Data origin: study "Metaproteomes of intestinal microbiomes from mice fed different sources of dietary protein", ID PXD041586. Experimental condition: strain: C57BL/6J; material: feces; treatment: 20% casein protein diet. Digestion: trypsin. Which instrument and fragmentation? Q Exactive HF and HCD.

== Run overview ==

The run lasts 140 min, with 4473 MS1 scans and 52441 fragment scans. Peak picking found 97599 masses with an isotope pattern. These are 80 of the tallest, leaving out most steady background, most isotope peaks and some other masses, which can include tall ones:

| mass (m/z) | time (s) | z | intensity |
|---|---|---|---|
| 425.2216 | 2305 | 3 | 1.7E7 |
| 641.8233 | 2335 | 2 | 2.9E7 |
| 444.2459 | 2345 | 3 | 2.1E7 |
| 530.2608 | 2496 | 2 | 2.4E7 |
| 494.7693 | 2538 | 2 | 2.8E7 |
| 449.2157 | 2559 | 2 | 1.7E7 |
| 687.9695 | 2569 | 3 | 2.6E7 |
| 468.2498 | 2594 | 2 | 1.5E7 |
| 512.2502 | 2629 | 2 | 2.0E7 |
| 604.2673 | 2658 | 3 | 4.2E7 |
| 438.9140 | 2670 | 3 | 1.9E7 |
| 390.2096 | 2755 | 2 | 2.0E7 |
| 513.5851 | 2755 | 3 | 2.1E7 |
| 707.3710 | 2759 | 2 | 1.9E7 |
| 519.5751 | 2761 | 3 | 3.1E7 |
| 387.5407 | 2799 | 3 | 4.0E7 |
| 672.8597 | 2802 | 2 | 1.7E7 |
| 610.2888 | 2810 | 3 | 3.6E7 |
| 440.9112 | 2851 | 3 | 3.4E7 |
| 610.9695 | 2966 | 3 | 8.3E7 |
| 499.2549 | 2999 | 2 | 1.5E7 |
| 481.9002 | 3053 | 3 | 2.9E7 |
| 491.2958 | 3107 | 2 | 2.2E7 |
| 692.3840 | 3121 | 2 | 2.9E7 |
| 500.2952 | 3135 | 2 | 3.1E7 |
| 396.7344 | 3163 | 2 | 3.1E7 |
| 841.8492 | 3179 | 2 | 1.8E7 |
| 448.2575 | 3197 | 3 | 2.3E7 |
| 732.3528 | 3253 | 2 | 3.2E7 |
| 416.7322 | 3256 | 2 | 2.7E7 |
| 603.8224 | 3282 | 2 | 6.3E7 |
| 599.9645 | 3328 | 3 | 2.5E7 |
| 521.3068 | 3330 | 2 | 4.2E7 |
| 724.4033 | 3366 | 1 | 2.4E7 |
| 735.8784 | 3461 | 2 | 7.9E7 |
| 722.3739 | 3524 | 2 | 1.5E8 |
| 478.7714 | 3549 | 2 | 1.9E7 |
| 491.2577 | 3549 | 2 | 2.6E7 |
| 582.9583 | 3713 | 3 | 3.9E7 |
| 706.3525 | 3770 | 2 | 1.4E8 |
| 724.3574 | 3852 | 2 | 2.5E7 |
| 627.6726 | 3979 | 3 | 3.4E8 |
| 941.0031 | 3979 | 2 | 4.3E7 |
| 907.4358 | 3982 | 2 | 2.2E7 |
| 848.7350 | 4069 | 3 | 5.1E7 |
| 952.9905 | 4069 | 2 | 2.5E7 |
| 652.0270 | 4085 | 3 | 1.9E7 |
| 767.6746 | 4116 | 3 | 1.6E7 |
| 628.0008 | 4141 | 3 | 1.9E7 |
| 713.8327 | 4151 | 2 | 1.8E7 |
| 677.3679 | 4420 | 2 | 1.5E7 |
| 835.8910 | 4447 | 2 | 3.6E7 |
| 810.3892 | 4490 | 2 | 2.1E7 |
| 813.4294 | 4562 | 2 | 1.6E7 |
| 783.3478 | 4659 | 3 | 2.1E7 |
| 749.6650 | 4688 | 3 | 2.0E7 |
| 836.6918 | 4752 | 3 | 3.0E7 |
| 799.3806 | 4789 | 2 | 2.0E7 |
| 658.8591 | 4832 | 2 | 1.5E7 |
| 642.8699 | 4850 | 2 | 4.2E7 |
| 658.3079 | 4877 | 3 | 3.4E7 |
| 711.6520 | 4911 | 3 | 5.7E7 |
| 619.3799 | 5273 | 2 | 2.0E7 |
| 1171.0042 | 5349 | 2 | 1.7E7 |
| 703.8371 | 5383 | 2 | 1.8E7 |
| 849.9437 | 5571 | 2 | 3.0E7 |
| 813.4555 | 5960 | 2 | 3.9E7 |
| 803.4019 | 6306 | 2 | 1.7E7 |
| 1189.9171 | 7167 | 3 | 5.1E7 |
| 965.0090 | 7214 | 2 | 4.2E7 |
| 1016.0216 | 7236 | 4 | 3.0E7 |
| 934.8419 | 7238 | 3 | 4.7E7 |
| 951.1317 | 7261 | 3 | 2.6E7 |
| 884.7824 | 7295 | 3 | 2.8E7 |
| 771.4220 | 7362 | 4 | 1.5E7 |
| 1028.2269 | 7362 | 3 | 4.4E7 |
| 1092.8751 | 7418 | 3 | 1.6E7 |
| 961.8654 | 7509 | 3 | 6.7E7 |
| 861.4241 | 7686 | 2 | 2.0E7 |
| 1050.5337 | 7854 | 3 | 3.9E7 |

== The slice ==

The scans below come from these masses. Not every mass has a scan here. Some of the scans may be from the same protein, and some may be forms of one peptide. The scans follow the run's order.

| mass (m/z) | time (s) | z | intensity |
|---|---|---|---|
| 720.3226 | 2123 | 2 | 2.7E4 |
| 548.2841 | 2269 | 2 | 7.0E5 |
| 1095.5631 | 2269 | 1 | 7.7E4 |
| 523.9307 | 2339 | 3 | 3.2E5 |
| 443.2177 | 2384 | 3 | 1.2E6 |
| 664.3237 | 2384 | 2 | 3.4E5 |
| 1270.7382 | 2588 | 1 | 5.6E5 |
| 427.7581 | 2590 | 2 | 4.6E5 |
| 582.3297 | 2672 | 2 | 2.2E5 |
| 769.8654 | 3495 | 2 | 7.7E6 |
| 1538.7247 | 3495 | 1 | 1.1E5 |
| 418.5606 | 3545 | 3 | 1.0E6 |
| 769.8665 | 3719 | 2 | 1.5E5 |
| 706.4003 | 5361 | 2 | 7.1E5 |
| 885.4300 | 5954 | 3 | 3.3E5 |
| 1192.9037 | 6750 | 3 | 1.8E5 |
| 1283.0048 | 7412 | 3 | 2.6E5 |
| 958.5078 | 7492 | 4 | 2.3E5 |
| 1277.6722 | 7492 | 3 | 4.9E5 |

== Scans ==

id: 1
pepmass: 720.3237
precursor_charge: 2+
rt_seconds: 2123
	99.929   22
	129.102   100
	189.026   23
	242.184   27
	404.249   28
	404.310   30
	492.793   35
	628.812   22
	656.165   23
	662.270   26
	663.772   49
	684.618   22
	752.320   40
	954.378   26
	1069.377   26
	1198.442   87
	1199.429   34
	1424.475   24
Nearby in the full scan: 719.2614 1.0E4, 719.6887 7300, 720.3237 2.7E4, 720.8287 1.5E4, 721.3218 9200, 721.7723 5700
Interpreted peaks: 752.320 is y6+, 954.378 is y8+, 1198.442 is y10+, 242.184 is b2+
Candidates:
- KIEDSDDEM(ox)SVR (65%)
Protein: M-phase phosphoprotein 8 (mphosph8, B0S768, Danio rerio), if the peptide is right

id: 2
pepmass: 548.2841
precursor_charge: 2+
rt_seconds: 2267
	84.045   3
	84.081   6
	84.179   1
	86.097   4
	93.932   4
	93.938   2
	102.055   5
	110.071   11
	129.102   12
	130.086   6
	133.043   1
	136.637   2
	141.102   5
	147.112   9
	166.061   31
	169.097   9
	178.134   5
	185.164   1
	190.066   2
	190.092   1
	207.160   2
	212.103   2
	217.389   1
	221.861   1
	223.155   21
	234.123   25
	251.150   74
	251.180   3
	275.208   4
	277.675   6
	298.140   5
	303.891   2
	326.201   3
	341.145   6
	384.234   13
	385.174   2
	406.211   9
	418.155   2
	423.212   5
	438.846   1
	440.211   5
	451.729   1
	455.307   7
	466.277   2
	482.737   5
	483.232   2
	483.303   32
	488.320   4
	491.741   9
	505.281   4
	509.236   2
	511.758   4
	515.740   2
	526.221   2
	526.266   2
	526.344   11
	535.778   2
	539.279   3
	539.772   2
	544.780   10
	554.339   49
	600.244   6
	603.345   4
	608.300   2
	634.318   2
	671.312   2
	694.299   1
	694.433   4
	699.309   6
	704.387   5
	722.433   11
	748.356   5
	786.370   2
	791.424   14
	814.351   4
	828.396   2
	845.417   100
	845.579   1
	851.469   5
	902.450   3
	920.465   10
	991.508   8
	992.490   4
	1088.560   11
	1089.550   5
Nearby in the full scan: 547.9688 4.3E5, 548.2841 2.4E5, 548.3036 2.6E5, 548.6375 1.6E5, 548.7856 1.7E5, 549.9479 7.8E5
Interpreted peaks: 147.112 is y1+, 406.211 is y3+, 505.281 is y4+, 634.318 is y5+, 748.356 is y6+, 845.417 is y7+, 423.212 is y7++, 491.741 is y8++, 251.150 is b2+, 129.102 is y1-H2O+, 130.086 is y1-NH3+, 828.396 is y7-NH3+, 482.737 is y8-H2O++, 483.232 is y8-NH3++, 223.155 is a2+, 539.279 is parent-H2O++, 539.772 is parent-NH3++, 212.103 is internal PN, 341.145 is internal PNE, 440.211 is internal PNEV, 600.244 is internal PNEVC(cam), 699.309 is internal PNEVC(cam)V, 84.045 is immonium E-H2O, 84.081 is immonium K-NH3, 86.097 is immonium L/I, 102.055 is immonium E, 110.071 is immonium H, 133.043 is immonium C(cam)
Candidates:
- LHPNEVC(cam)VK (99%)
Protein: Kallikrein 1-related peptidase b22 (Klk1b22, P15948, Mus musculus)

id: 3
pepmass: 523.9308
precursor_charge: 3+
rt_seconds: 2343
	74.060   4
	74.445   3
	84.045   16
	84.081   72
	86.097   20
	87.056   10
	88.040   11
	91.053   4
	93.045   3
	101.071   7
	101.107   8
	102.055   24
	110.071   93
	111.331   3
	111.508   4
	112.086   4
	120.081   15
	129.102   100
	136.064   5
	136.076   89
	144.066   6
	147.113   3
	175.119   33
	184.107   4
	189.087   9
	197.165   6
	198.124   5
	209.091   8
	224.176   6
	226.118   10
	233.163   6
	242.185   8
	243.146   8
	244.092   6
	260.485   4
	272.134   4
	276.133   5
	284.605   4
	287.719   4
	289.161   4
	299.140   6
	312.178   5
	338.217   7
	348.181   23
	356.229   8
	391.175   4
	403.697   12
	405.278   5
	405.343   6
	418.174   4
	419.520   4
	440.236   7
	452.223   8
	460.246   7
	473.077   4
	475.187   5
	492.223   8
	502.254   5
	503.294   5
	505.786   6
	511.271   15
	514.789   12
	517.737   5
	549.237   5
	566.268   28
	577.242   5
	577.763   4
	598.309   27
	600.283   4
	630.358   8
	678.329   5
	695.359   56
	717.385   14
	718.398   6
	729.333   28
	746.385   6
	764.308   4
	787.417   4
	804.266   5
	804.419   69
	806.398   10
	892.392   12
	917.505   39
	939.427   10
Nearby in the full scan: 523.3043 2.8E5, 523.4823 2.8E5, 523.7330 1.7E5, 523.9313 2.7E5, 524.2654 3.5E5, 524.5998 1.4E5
Interpreted peaks: 175.119 is y1+, 312.178 is y2+, 440.236 is y3+, 511.271 is y4+, 598.309 is y5+, 695.359 is y6+, 348.181 is y6++, 939.427 is y8+, 243.146 is b2+, 356.229 is b3+, 503.294 is b4+, 746.385 is b6+, 678.329 is y6-NH3+, 806.398 is y7-H2O+, 403.697 is y7-H2O++, 226.118 is b2-NH3+, 338.217 is b3-H2O+, 87.056 is a1+, 84.045 is immonium E-H2O, 84.081 is immonium K-NH3, 86.097 is immonium L/I, 88.040 is immonium D, 101.071 is immonium Q, 101.107 is immonium K, 102.055 is immonium E, 110.071 is immonium H, 112.086 is immonium R-NH3, 120.081 is immonium F
Candidates:
- NKLFQDEPSAQHR (99%)
Protein: Kallikrein 1-related peptidase b22 (Klk1b22, P15948, Mus musculus)

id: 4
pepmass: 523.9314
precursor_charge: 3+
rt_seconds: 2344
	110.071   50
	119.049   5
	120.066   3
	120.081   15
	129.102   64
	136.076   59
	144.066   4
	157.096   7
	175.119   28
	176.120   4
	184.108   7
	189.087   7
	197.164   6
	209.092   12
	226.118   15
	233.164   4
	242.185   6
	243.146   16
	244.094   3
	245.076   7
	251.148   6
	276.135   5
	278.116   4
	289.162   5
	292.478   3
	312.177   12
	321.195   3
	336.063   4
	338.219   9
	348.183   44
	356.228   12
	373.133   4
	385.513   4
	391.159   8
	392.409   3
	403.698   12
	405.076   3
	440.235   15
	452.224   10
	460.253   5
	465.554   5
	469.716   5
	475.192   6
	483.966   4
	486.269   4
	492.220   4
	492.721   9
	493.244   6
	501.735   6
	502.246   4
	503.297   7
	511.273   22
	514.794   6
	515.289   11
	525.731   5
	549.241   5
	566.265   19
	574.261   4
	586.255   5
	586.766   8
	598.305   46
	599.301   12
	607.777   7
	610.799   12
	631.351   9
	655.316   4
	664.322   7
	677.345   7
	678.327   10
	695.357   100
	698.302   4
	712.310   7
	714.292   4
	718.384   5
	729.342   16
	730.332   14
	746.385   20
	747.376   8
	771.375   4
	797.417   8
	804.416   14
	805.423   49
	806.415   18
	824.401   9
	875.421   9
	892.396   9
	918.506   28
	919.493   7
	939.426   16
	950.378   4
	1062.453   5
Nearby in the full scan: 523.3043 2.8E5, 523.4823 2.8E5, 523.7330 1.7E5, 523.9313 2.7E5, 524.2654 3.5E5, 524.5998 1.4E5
The same precursor as scan 3 and at about the same time. Recurring here: that scan's y1+, y2+, y3+, y4+, y5+, y6+, y6++ and y8+.
Interpreted peaks: 175.119 is y1+, 312.177 is y2+, 440.235 is y3+, 511.273 is y4+, 598.305 is y5+, 695.357 is y6+, 348.183 is y6++, 824.401 is y7+, 939.426 is y8+, 607.777 is y10++, 664.322 is y11++, 243.146 is b2+, 356.228 is b3+, 503.297 is b4+, 631.351 is b5+, 746.385 is b6+, 875.421 is b7+, 677.345 is y6-H2O+, 678.327 is y6-NH3+, 403.698 is y7-H2O++, 525.731 is y9-NH3++, 655.316 is y11-H2O++, 226.118 is b2-NH3+, 338.219 is b3-H2O+, 486.269 is b4-NH3+, 718.384 is a6+, 242.185 is internal KL, 244.094 is internal QD, 245.076 is internal DE, 276.135 is internal FQ, 373.133 is internal QDE, 391.159 is internal FQD, 110.071 is immonium H, 120.081 is immonium F
Candidates:
- NKLFQDEPSAQHR (99%)
Protein: Kallikrein 1-related peptidase b22 (Klk1b22, P15948, Mus musculus)

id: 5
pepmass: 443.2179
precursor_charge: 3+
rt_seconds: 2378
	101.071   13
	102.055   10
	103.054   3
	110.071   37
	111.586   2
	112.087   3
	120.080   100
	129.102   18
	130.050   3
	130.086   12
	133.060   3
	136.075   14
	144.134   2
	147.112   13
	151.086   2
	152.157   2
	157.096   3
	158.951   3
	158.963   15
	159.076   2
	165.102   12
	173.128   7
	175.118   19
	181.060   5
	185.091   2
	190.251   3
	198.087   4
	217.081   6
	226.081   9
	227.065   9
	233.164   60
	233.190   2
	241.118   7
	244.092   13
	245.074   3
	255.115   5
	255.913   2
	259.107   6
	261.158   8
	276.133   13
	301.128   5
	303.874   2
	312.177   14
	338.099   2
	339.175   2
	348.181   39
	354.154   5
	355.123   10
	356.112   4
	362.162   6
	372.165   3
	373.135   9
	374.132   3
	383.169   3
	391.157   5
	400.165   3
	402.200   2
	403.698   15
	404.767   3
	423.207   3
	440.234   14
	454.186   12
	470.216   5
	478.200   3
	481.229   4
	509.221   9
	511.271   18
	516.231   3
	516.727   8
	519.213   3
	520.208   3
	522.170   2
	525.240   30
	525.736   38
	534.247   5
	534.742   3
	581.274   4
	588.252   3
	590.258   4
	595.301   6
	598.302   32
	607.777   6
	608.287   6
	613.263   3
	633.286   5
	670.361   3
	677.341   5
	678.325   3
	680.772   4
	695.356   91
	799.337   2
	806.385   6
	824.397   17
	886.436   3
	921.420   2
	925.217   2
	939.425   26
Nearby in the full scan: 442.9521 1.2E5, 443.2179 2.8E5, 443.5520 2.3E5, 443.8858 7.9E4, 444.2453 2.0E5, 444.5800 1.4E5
Compared with scan 3, the neutral mass is about 242.14 Da lighter. Shared peaks include that scan's y1+, y2+, y3+, y4+, y5+, y6+, y6++ and y8+. Shifted by that mass: scan 3's b4+ to 261.158 (b2+ here).
Interpreted peaks: 175.118 is y1+, 312.177 is y2+, 440.234 is y3+, 511.271 is y4+, 598.302 is y5+, 695.356 is y6+, 348.181 is y6++, 824.397 is y7+, 939.425 is y8+, 470.216 is y8++, 534.247 is y9++, 607.777 is y10++, 261.158 is b2+, 633.286 is b5+, 423.207 is y3-NH3+, 581.274 is y5-NH3+, 677.341 is y6-H2O+, 678.325 is y6-NH3+, 339.175 is y6-H2O++, 806.385 is y7-H2O+, 403.698 is y7-H2O++, 921.420 is y8-H2O+, 525.240 is y9-H2O++, 525.736 is y9-NH3++, 233.164 is a2+, 157.096 is internal PS-CO, 159.076 is internal SA, 185.091 is internal PS, 217.081 is internal DE-CO, 227.065 is internal DE-H2O, 244.092 is internal QD, 245.074 is internal DE, 276.133 is internal FQ, 355.123 is internal QDE-H2O, 373.135 is internal QDE, 391.157 is internal FQD, 101.071 is immonium Q, 102.055 is immonium E, 110.071 is immonium H, 112.087 is immonium R-NH3, 120.080 is immonium F
Candidates:
- LFQDEPSAQHR (99%)
Protein: Kallikrein 1-related peptidase b22 (Klk1b22, P15948, Mus musculus)

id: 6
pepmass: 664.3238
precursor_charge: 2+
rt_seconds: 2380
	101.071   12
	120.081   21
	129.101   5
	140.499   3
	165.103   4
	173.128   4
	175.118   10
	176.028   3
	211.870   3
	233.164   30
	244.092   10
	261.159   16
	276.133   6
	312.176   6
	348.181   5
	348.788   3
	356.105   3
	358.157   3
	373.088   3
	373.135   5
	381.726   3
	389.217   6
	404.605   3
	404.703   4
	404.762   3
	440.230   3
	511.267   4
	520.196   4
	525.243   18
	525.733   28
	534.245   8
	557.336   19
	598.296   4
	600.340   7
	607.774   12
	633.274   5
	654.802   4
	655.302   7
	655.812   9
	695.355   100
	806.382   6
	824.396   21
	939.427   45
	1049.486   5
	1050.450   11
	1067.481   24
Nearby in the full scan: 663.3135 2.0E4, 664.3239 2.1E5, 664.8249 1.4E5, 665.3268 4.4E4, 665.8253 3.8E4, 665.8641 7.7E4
The same neutral mass as scan 5, in a different charge state and at about the same time. The peaks in common include that scan's y4+, y5+, y6+, y6++, y7+, y8+, y9++ and y10++.
Interpreted peaks: 175.118 is y1+, 312.176 is y2+, 440.230 is y3+, 511.267 is y4+, 598.296 is y5+, 695.355 is y6+, 348.181 is y6++, 824.396 is y7+, 939.427 is y8+, 1067.481 is y9+, 534.245 is y9++, 607.774 is y10++, 261.159 is b2+, 389.217 is b3+, 633.274 is b5+, 806.382 is y7-H2O+, 1049.486 is y9-H2O+, 1050.450 is y9-NH3+, 525.243 is y9-H2O++, 525.733 is y9-NH3++, 233.164 is a2+, 655.302 is parent-H2O++, 655.812 is parent-NH3++, 244.092 is internal QD, 276.133 is internal FQ, 373.135 is internal QDE, 101.071 is immonium Q, 120.081 is immonium F
Candidates:
- LFQDEPSAQHR (99%)
Protein: Kallikrein 1-related peptidase b22 (Klk1b22, P15948, Mus musculus)

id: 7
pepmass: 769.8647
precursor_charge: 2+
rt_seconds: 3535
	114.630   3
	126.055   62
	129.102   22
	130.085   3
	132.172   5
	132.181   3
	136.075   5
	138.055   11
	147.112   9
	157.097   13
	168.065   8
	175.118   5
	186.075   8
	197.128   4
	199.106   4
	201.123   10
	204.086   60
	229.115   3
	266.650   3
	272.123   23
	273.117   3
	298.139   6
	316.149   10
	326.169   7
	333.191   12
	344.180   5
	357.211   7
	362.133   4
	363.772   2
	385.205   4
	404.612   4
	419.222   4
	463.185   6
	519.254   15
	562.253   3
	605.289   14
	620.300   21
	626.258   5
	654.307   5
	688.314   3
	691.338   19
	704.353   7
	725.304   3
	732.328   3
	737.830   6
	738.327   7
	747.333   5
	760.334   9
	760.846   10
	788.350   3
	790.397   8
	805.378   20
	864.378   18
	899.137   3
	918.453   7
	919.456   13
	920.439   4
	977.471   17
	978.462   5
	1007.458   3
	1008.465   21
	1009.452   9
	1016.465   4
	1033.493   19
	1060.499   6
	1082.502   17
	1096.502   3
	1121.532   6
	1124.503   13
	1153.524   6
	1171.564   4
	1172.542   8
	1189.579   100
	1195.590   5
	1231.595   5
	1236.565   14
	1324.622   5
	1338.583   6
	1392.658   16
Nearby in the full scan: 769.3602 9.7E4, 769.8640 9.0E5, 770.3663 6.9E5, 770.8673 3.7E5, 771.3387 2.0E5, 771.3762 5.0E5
Interpreted peaks: 147.112 is y1+, 419.222 is y5+, 605.289 is y7+, 704.353 is y8+, 864.378 is y9+, 977.471 is y10+, 1124.503 is y11+, 1338.583 is y13+, 201.123 is b2+, 316.149 is b3+, 562.253 is b5+, 129.102 is y1-H2O+, 130.085 is y1-NH3+, 1060.499 is y11-CH4SO+, 298.139 is b3-H2O+, 760.846 is parent-H2O++
Candidates:
- VTDVM(ox)LC(cam)VGETGGGK (99%)
Protein: Kallikrein 1-related peptidase b27 (Klk1b27, Q9JM71, Mus musculus)

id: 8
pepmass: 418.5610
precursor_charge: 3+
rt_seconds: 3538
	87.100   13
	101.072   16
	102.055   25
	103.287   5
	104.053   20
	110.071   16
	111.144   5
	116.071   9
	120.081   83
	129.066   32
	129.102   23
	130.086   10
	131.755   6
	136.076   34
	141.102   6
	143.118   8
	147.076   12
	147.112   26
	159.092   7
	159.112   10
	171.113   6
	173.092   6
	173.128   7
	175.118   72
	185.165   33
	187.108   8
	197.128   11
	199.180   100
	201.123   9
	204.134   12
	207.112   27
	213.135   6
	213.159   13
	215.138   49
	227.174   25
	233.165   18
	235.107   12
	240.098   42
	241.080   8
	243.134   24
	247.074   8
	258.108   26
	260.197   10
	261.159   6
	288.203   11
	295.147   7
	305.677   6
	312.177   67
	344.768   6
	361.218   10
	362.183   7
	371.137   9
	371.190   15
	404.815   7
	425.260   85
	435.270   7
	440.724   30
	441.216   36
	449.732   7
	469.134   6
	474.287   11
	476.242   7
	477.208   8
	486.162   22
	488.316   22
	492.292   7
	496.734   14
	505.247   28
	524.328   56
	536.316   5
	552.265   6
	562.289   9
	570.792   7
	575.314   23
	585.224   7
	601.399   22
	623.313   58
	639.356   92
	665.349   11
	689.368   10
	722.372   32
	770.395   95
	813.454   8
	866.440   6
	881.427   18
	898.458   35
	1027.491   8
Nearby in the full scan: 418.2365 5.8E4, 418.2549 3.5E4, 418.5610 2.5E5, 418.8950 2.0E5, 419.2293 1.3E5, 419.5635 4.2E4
Interpreted peaks: 175.118 is y1+, 312.177 is y2+, 425.260 is y3+, 213.135 is y3++, 524.328 is y4+, 639.356 is y5+, 770.395 is y6+, 898.458 is y7+, 449.732 is y7++, 1027.491 is y8+, 570.792 is y9++, 227.174 is b2+, 295.147 is y2-NH3+, 881.427 is y7-NH3+, 440.724 is y7-H2O++, 441.216 is y7-NH3++, 505.247 is y8-H2O++, 199.180 is a2+, 185.165 is internal VI-CO, 213.159 is internal VI, 215.138 is internal LE-CO, 240.098 is internal EQ-H2O, 243.134 is internal LE, 247.074 is internal MD, 258.108 is internal EQ, 371.190 is internal LEQ, 101.072 is immonium Q, 102.055 is immonium E, 104.053 is immonium M, 110.071 is immonium H
Candidates:
- ILEQMDVIHR (99%)
Protein: Dipeptidase 1 (Dpep1, P31428, Mus musculus)

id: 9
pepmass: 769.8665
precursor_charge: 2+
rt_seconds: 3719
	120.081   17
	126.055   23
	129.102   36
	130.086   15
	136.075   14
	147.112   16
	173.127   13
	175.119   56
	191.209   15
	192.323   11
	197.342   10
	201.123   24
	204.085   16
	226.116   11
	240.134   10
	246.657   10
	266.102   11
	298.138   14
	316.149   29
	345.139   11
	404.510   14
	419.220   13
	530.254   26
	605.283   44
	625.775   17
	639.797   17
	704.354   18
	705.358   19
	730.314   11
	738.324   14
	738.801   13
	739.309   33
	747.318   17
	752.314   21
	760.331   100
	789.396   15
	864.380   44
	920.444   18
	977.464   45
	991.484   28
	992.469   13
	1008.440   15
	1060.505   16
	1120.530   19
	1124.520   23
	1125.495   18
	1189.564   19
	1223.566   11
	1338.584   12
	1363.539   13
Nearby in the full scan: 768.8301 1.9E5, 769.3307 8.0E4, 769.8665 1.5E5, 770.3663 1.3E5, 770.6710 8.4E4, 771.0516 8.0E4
Same precursor as scan 7, but 3 min later. Recurring here: that scan's y1+, y5+, y7+, y8+, y9+, y10+, y11+ and y13+.
Interpreted peaks: 147.112 is y1+, 419.220 is y5+, 605.283 is y7+, 704.354 is y8+, 864.380 is y9+, 977.464 is y10+, 1124.520 is y11+, 1223.566 is y12+, 1338.584 is y13+, 201.123 is b2+, 316.149 is b3+, 129.102 is y1-H2O+, 130.086 is y1-NH3+, 530.254 is y6-H2O+, 1060.505 is y11-CH4SO+, 298.138 is b3-H2O+, 173.127 is a2+, 345.139 is internal GETG
Candidates:
- VTDVM(ox)LC(cam)VGETGGGK (99%)
Protein: Kallikrein 1-related peptidase b27 (Klk1b27, Q9JM71, Mus musculus)

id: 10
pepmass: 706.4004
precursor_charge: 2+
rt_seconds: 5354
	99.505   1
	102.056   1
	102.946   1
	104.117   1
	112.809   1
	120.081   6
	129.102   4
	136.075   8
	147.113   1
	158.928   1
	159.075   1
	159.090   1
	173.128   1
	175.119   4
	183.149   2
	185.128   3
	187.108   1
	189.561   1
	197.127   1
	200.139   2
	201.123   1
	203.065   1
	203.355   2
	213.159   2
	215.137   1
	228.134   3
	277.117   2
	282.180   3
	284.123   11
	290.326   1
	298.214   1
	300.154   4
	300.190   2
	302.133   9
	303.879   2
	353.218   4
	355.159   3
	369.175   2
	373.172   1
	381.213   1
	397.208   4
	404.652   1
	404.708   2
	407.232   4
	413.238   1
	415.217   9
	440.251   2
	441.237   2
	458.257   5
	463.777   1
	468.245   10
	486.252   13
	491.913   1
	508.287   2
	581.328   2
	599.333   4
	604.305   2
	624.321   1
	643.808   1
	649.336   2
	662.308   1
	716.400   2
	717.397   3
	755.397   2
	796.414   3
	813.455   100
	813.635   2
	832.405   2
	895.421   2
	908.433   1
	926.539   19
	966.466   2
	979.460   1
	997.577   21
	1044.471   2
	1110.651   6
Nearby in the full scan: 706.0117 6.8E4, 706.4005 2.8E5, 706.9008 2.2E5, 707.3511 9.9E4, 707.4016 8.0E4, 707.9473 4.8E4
Interpreted peaks: 175.119 is y1+, 716.400 is y7+, 813.455 is y8+, 407.232 is y8++, 926.539 is y9+, 463.777 is y9++, 997.577 is y10+, 1110.651 is y11+, 203.065 is b2+, 302.133 is b3+, 415.217 is b4+, 486.252 is b5+, 599.333 is b6+, 284.123 is b3-H2O+, 397.208 is b4-H2O+, 468.245 is b5-H2O+, 581.328 is b6-H2O+, 458.257 is a5+, 185.128 is internal LA, 187.108 is internal SV, 213.159 is internal VL, 282.180 is internal ALP, 298.214 is internal LAL, 300.190 is internal SVL
Candidates:
- DSVLALPGALQATR (99%)
Protein: Claudin-7 (Cldn7, Q9Z261, Mus musculus)

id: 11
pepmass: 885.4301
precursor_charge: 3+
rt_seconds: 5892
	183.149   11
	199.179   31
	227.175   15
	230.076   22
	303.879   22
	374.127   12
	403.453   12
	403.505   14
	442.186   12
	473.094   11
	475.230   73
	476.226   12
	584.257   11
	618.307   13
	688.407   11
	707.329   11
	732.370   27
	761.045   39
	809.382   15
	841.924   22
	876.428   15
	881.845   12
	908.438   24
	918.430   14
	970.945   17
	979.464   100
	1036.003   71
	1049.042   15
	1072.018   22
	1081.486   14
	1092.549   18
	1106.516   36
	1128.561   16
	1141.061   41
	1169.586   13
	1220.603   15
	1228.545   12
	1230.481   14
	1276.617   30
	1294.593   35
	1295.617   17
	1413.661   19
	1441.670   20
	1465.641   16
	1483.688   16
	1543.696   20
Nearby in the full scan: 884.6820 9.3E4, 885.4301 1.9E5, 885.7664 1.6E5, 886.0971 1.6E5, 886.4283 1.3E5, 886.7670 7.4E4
Interpreted peaks: 475.230 is y4+, 732.370 is y7+, 918.430 is y8+, 1106.516 is y10+, 1276.617 is y12+, 1413.661 is y13+, 841.924 is y16++, 979.464 is y18++, 1036.003 is y19++, 1092.549 is y20++, 1141.061 is y21++, 1169.586 is y22++, 374.127 is b5+, 584.257 is b7+, 970.945 is y18-NH3++, 199.179 is internal LI-CO, 227.175 is internal LI
Candidates:
- GDSGGPLIC(cam)DGVLHGITSWGSIPC(cam)AK (90%)
Protein: Kallikrein 1-related peptidase b27 (Klk1b27, Q9JM71, Mus musculus)

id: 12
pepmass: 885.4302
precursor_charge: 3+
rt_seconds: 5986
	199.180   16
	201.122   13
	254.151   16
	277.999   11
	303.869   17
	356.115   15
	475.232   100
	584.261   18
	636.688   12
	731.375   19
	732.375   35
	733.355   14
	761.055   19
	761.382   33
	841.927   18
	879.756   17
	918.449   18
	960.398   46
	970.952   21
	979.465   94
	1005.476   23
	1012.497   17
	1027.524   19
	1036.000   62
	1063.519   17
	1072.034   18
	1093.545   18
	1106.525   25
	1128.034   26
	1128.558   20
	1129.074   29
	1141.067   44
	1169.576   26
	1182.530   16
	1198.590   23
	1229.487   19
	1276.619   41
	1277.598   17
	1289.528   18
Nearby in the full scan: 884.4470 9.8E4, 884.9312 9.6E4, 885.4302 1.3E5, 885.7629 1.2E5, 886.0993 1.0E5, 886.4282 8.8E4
Same precursor as scan 11, but 2 min later. Shared peaks include scan 11's y8+, y10+, y12+, y16++, y18++, y19++, y21++ and y22++.
Interpreted peaks: 475.232 is y4+, 732.375 is y7+, 918.449 is y8+, 1005.476 is y9+, 1106.525 is y10+, 1276.619 is y12+, 841.927 is y16++, 979.465 is y18++, 1036.000 is y19++, 1141.067 is y21++, 1169.576 is y22++, 584.261 is b7+, 201.122 is y2-NH3+, 970.952 is y18-NH3++, 356.115 is b5-H2O+, 879.756 is parent-NH3+++
Candidates:
- GDSGGPLIC(cam)DGVLHGITSWGSIPC(cam)AK (90%)
Protein: Kallikrein 1-related peptidase b27 (Klk1b27, Q9JM71, Mus musculus)

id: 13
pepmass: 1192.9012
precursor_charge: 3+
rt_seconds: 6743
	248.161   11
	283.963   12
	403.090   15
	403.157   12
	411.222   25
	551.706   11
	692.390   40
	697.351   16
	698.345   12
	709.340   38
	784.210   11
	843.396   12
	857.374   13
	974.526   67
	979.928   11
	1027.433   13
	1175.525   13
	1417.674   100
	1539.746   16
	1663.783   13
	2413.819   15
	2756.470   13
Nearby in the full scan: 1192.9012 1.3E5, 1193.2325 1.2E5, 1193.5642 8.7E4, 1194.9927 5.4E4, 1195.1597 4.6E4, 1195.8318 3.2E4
Interpreted peaks: 248.161 is y2+, 411.222 is y3+, 692.390 is y6+, 974.526 is y9+, 1417.674 is y13+, 709.340 is y13++, 697.351 is b8+, 857.374 is b9+, 1539.746 is b16+
Candidates:
- GDSGGPLIC(cam)DGVLQGITSWGSTPC(cam)GEPNAPAIYTK as its M+1 isotope (60%)
Protein: Kallikrein 1-related peptidase b22 (Klk1b22, P15948, Mus musculus), if the peptide is right

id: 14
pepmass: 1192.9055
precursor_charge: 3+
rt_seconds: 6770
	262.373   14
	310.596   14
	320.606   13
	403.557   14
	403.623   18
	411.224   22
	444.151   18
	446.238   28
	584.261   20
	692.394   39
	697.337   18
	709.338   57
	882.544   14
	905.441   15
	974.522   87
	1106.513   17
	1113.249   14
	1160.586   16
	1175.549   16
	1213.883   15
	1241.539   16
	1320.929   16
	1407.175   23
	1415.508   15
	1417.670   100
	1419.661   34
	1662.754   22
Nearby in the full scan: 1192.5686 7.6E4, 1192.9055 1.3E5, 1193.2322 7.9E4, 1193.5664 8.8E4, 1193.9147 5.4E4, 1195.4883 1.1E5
Interpreted peaks: 411.224 is y3+, 692.394 is y6+, 974.522 is y9+, 1160.586 is y11+, 1417.670 is y13+, 709.338 is y13++, 1662.754 is y16+, 584.261 is b7+, 697.337 is b8+, 444.151 is internal PC(cam)GE
Candidates:
- GDSGGPLIC(cam)DGVLQGITSWGSTPC(cam)GEPNAPAIYTK as its M+1 isotope (60%)
Protein: Kallikrein 1-related peptidase b22 (Klk1b22, P15948, Mus musculus), if the peptide is right

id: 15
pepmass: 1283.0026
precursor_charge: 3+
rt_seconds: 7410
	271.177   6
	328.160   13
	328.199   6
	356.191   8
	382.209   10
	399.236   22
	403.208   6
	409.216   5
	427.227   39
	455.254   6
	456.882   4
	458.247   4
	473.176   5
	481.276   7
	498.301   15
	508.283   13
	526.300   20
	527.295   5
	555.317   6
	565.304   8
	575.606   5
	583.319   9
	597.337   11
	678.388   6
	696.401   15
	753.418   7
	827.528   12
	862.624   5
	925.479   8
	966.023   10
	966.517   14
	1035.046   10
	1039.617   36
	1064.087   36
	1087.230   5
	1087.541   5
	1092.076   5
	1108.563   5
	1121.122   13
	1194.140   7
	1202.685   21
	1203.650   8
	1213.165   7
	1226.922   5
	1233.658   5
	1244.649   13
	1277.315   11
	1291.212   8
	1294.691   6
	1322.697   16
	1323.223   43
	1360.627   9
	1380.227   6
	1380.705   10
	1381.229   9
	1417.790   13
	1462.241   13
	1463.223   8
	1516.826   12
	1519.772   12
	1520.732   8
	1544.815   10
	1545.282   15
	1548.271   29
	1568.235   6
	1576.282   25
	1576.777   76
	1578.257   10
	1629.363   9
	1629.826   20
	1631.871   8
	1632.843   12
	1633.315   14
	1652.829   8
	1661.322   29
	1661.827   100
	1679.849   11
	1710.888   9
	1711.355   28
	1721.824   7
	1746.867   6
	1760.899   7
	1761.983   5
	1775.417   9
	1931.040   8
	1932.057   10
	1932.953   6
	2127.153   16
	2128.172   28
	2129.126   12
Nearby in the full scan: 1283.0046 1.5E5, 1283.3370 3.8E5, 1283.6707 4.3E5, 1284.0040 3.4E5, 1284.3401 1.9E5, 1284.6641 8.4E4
Interpreted peaks: 827.528 is y7+, 1039.617 is y9+, 1202.685 is y10+, 1417.790 is y12+, 1631.871 is y14+, 1931.040 is y17+, 966.023 is y17++, 2127.153 is y19+, 1064.087 is y19++, 1194.140 is y21++, 1244.649 is y22++, 1322.697 is y24++, 1380.227 is y25++, 1576.282 is y29++, 1632.843 is y30++, 1661.322 is y31++, 1710.888 is y32++, 356.191 is b5+, 427.227 is b6+, 526.300 is b7+, 583.319 is b8+, 696.401 is b9+, 753.418 is b10+, 925.479 is b12+, 271.177 is y2-NH3+, 1652.829 is y31-NH3++, 409.216 is b6-H2O+, 508.283 is b7-H2O+, 565.304 is b8-H2O+, 678.388 is b9-H2O+, 328.199 is a5+, 399.236 is a6+, 498.301 is a7+, 1277.315 is parent-NH3+++, 966.517 is y17++ isotope, 1576.777 is y29++ isotope, 1661.827 is y31++ isotope, 1932.057 is y17+ isotope, 2128.172 is y19+ isotope
Candidates:
- VAGAGAVGLGGDYDGVTM(ox)LPVGLEDVSKYPDLIAELLR (90%)
Protein: Dipeptidase 1 (Dpep1, P31428, Mus musculus)

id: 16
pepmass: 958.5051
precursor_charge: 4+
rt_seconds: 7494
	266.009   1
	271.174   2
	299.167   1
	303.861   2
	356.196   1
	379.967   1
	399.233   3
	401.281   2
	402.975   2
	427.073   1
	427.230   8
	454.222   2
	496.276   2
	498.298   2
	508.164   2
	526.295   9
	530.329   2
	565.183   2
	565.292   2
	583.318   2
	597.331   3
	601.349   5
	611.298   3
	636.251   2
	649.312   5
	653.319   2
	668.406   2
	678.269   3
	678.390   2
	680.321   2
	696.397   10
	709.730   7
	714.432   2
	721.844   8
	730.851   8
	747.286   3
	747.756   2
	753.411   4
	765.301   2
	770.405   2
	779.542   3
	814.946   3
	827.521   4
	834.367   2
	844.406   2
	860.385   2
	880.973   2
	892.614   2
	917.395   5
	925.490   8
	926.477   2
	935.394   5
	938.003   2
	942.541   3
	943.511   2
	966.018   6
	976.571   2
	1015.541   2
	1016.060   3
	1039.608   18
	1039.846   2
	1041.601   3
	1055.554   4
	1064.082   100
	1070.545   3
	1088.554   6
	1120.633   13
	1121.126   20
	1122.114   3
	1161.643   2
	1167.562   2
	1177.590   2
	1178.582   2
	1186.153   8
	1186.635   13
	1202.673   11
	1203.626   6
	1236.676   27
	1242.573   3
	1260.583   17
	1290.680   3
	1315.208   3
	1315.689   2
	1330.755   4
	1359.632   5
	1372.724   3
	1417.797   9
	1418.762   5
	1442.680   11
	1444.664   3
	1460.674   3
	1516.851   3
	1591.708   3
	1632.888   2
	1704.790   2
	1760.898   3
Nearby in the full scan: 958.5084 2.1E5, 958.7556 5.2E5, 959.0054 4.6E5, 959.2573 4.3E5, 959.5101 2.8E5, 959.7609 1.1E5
Against scan 15, this peptide measures about 15.99 Da lighter. The peaks in common include that scan's b10+, b12+, y7+, y9+, y10+, y12+, y17++ and y19++. Moved by the same mass, divided by the ion's charge: scan 15's y21++ to 1186.153, y22++ to 1236.676.
Interpreted peaks: 401.281 is y3+, 530.329 is y4+, 827.521 is y7+, 942.541 is y8+, 1039.608 is y9+, 1202.673 is y10+, 1330.755 is y11+, 1417.797 is y12+, 1516.851 is y13+, 880.973 is y15++, 966.018 is y17++, 1015.541 is y18++, 1064.082 is y19++, 709.730 is y19+++, 1120.633 is y20++, 1186.153 is y21++, 1236.676 is y22++, 299.167 is b4+, 356.196 is b5+, 427.230 is b6+, 526.295 is b7+, 583.318 is b8+, 696.397 is b9+, 753.411 is b10+, 925.490 is b12+, 1088.554 is b13+, 1260.583 is b15+, 1359.632 is b16+, 1460.674 is b17+, 1591.708 is b18+, 1704.790 is b19+, 271.174 is y2-NH3+, 1055.554 is y19-NH3++, 678.390 is b9-H2O+, 1070.545 is b13-H2O+, 1242.573 is b15-H2O+, 1442.680 is b17-H2O+, 399.233 is a6+, 498.298 is a7+, 668.406 is a9+, 496.276 is internal PVGLE, 611.298 is internal PVGLED, 1121.126 is y20++ isotope
Candidates:
- VAGAGAVGLGGDYDGVTMLPVGLEDVSKYPDLIAELLR (99%)
Protein: Dipeptidase 1 (Dpep1, P31428, Mus musculus)

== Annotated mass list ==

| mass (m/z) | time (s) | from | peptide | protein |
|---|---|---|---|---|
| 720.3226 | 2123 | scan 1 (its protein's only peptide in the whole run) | KIEDSDDEM(ox)SVR (uncertain) | mphosph8, if the peptide is right (rests on one peptide) |
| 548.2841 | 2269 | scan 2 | LHPNEVC(cam)VK | Klk1b22 |
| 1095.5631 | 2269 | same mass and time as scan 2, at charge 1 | LHPNEVC(cam)VK | Klk1b22 |
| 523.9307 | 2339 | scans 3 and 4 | NKLFQDEPSAQHR | Klk1b22 |
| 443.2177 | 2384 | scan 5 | LFQDEPSAQHR | Klk1b22 |
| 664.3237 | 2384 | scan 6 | LFQDEPSAQHR | Klk1b22 |
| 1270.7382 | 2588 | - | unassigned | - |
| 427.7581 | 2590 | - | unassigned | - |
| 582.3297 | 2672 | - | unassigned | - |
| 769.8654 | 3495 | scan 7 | VTDVM(ox)LC(cam)VGETGGGK | Klk1b27 |
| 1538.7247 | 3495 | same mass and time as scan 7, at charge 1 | VTDVM(ox)LC(cam)VGETGGGK | Klk1b27 |
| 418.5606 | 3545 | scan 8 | ILEQMDVIHR | Dpep1 |
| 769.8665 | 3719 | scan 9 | VTDVM(ox)LC(cam)VGETGGGK | Klk1b27 |
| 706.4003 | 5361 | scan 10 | DSVLALPGALQATR | Cldn7 |
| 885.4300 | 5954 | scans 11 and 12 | GDSGGPLIC(cam)DGVLHGITSWGSIPC(cam)AK | Klk1b27 |
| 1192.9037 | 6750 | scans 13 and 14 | GDSGGPLIC(cam)DGVLQGITSWGSTPC(cam)GEPNAPAIYTK as its M+1 isotope (uncertain) | Klk1b22, if the peptide is right |
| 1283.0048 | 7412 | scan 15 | VAGAGAVGLGGDYDGVTM(ox)LPVGLEDVSKYPDLIAELLR | Dpep1 |
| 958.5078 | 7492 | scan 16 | VAGAGAVGLGGDYDGVTMLPVGLEDVSKYPDLIAELLR | Dpep1 |
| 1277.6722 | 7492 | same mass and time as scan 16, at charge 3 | VAGAGAVGLGGDYDGVTMLPVGLEDVSKYPDLIAELLR | Dpep1 |

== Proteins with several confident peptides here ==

- Scans 2, 3, 4, 5 and 6: 3 peptides of Kallikrein 1-related peptidase b22 (Klk1b22, P15948, Mus musculus). These scans cover residues 78-90 and 176-184 of its 259 residues. Scans 13 and 14 may belong here too.
- Scans 7, 9, 11 and 12: 2 peptides of Kallikrein 1-related peptidase b27 (Klk1b27, Q9JM71, Mus musculus). These scans cover residues 194-208 and 213-238 of its 263 residues.
- Scans 8, 15 and 16: 2 peptides of Dipeptidase 1 (Dpep1, P31428, Mus musculus). These scans cover residues 98-107 and 293-330 of its 410 residues.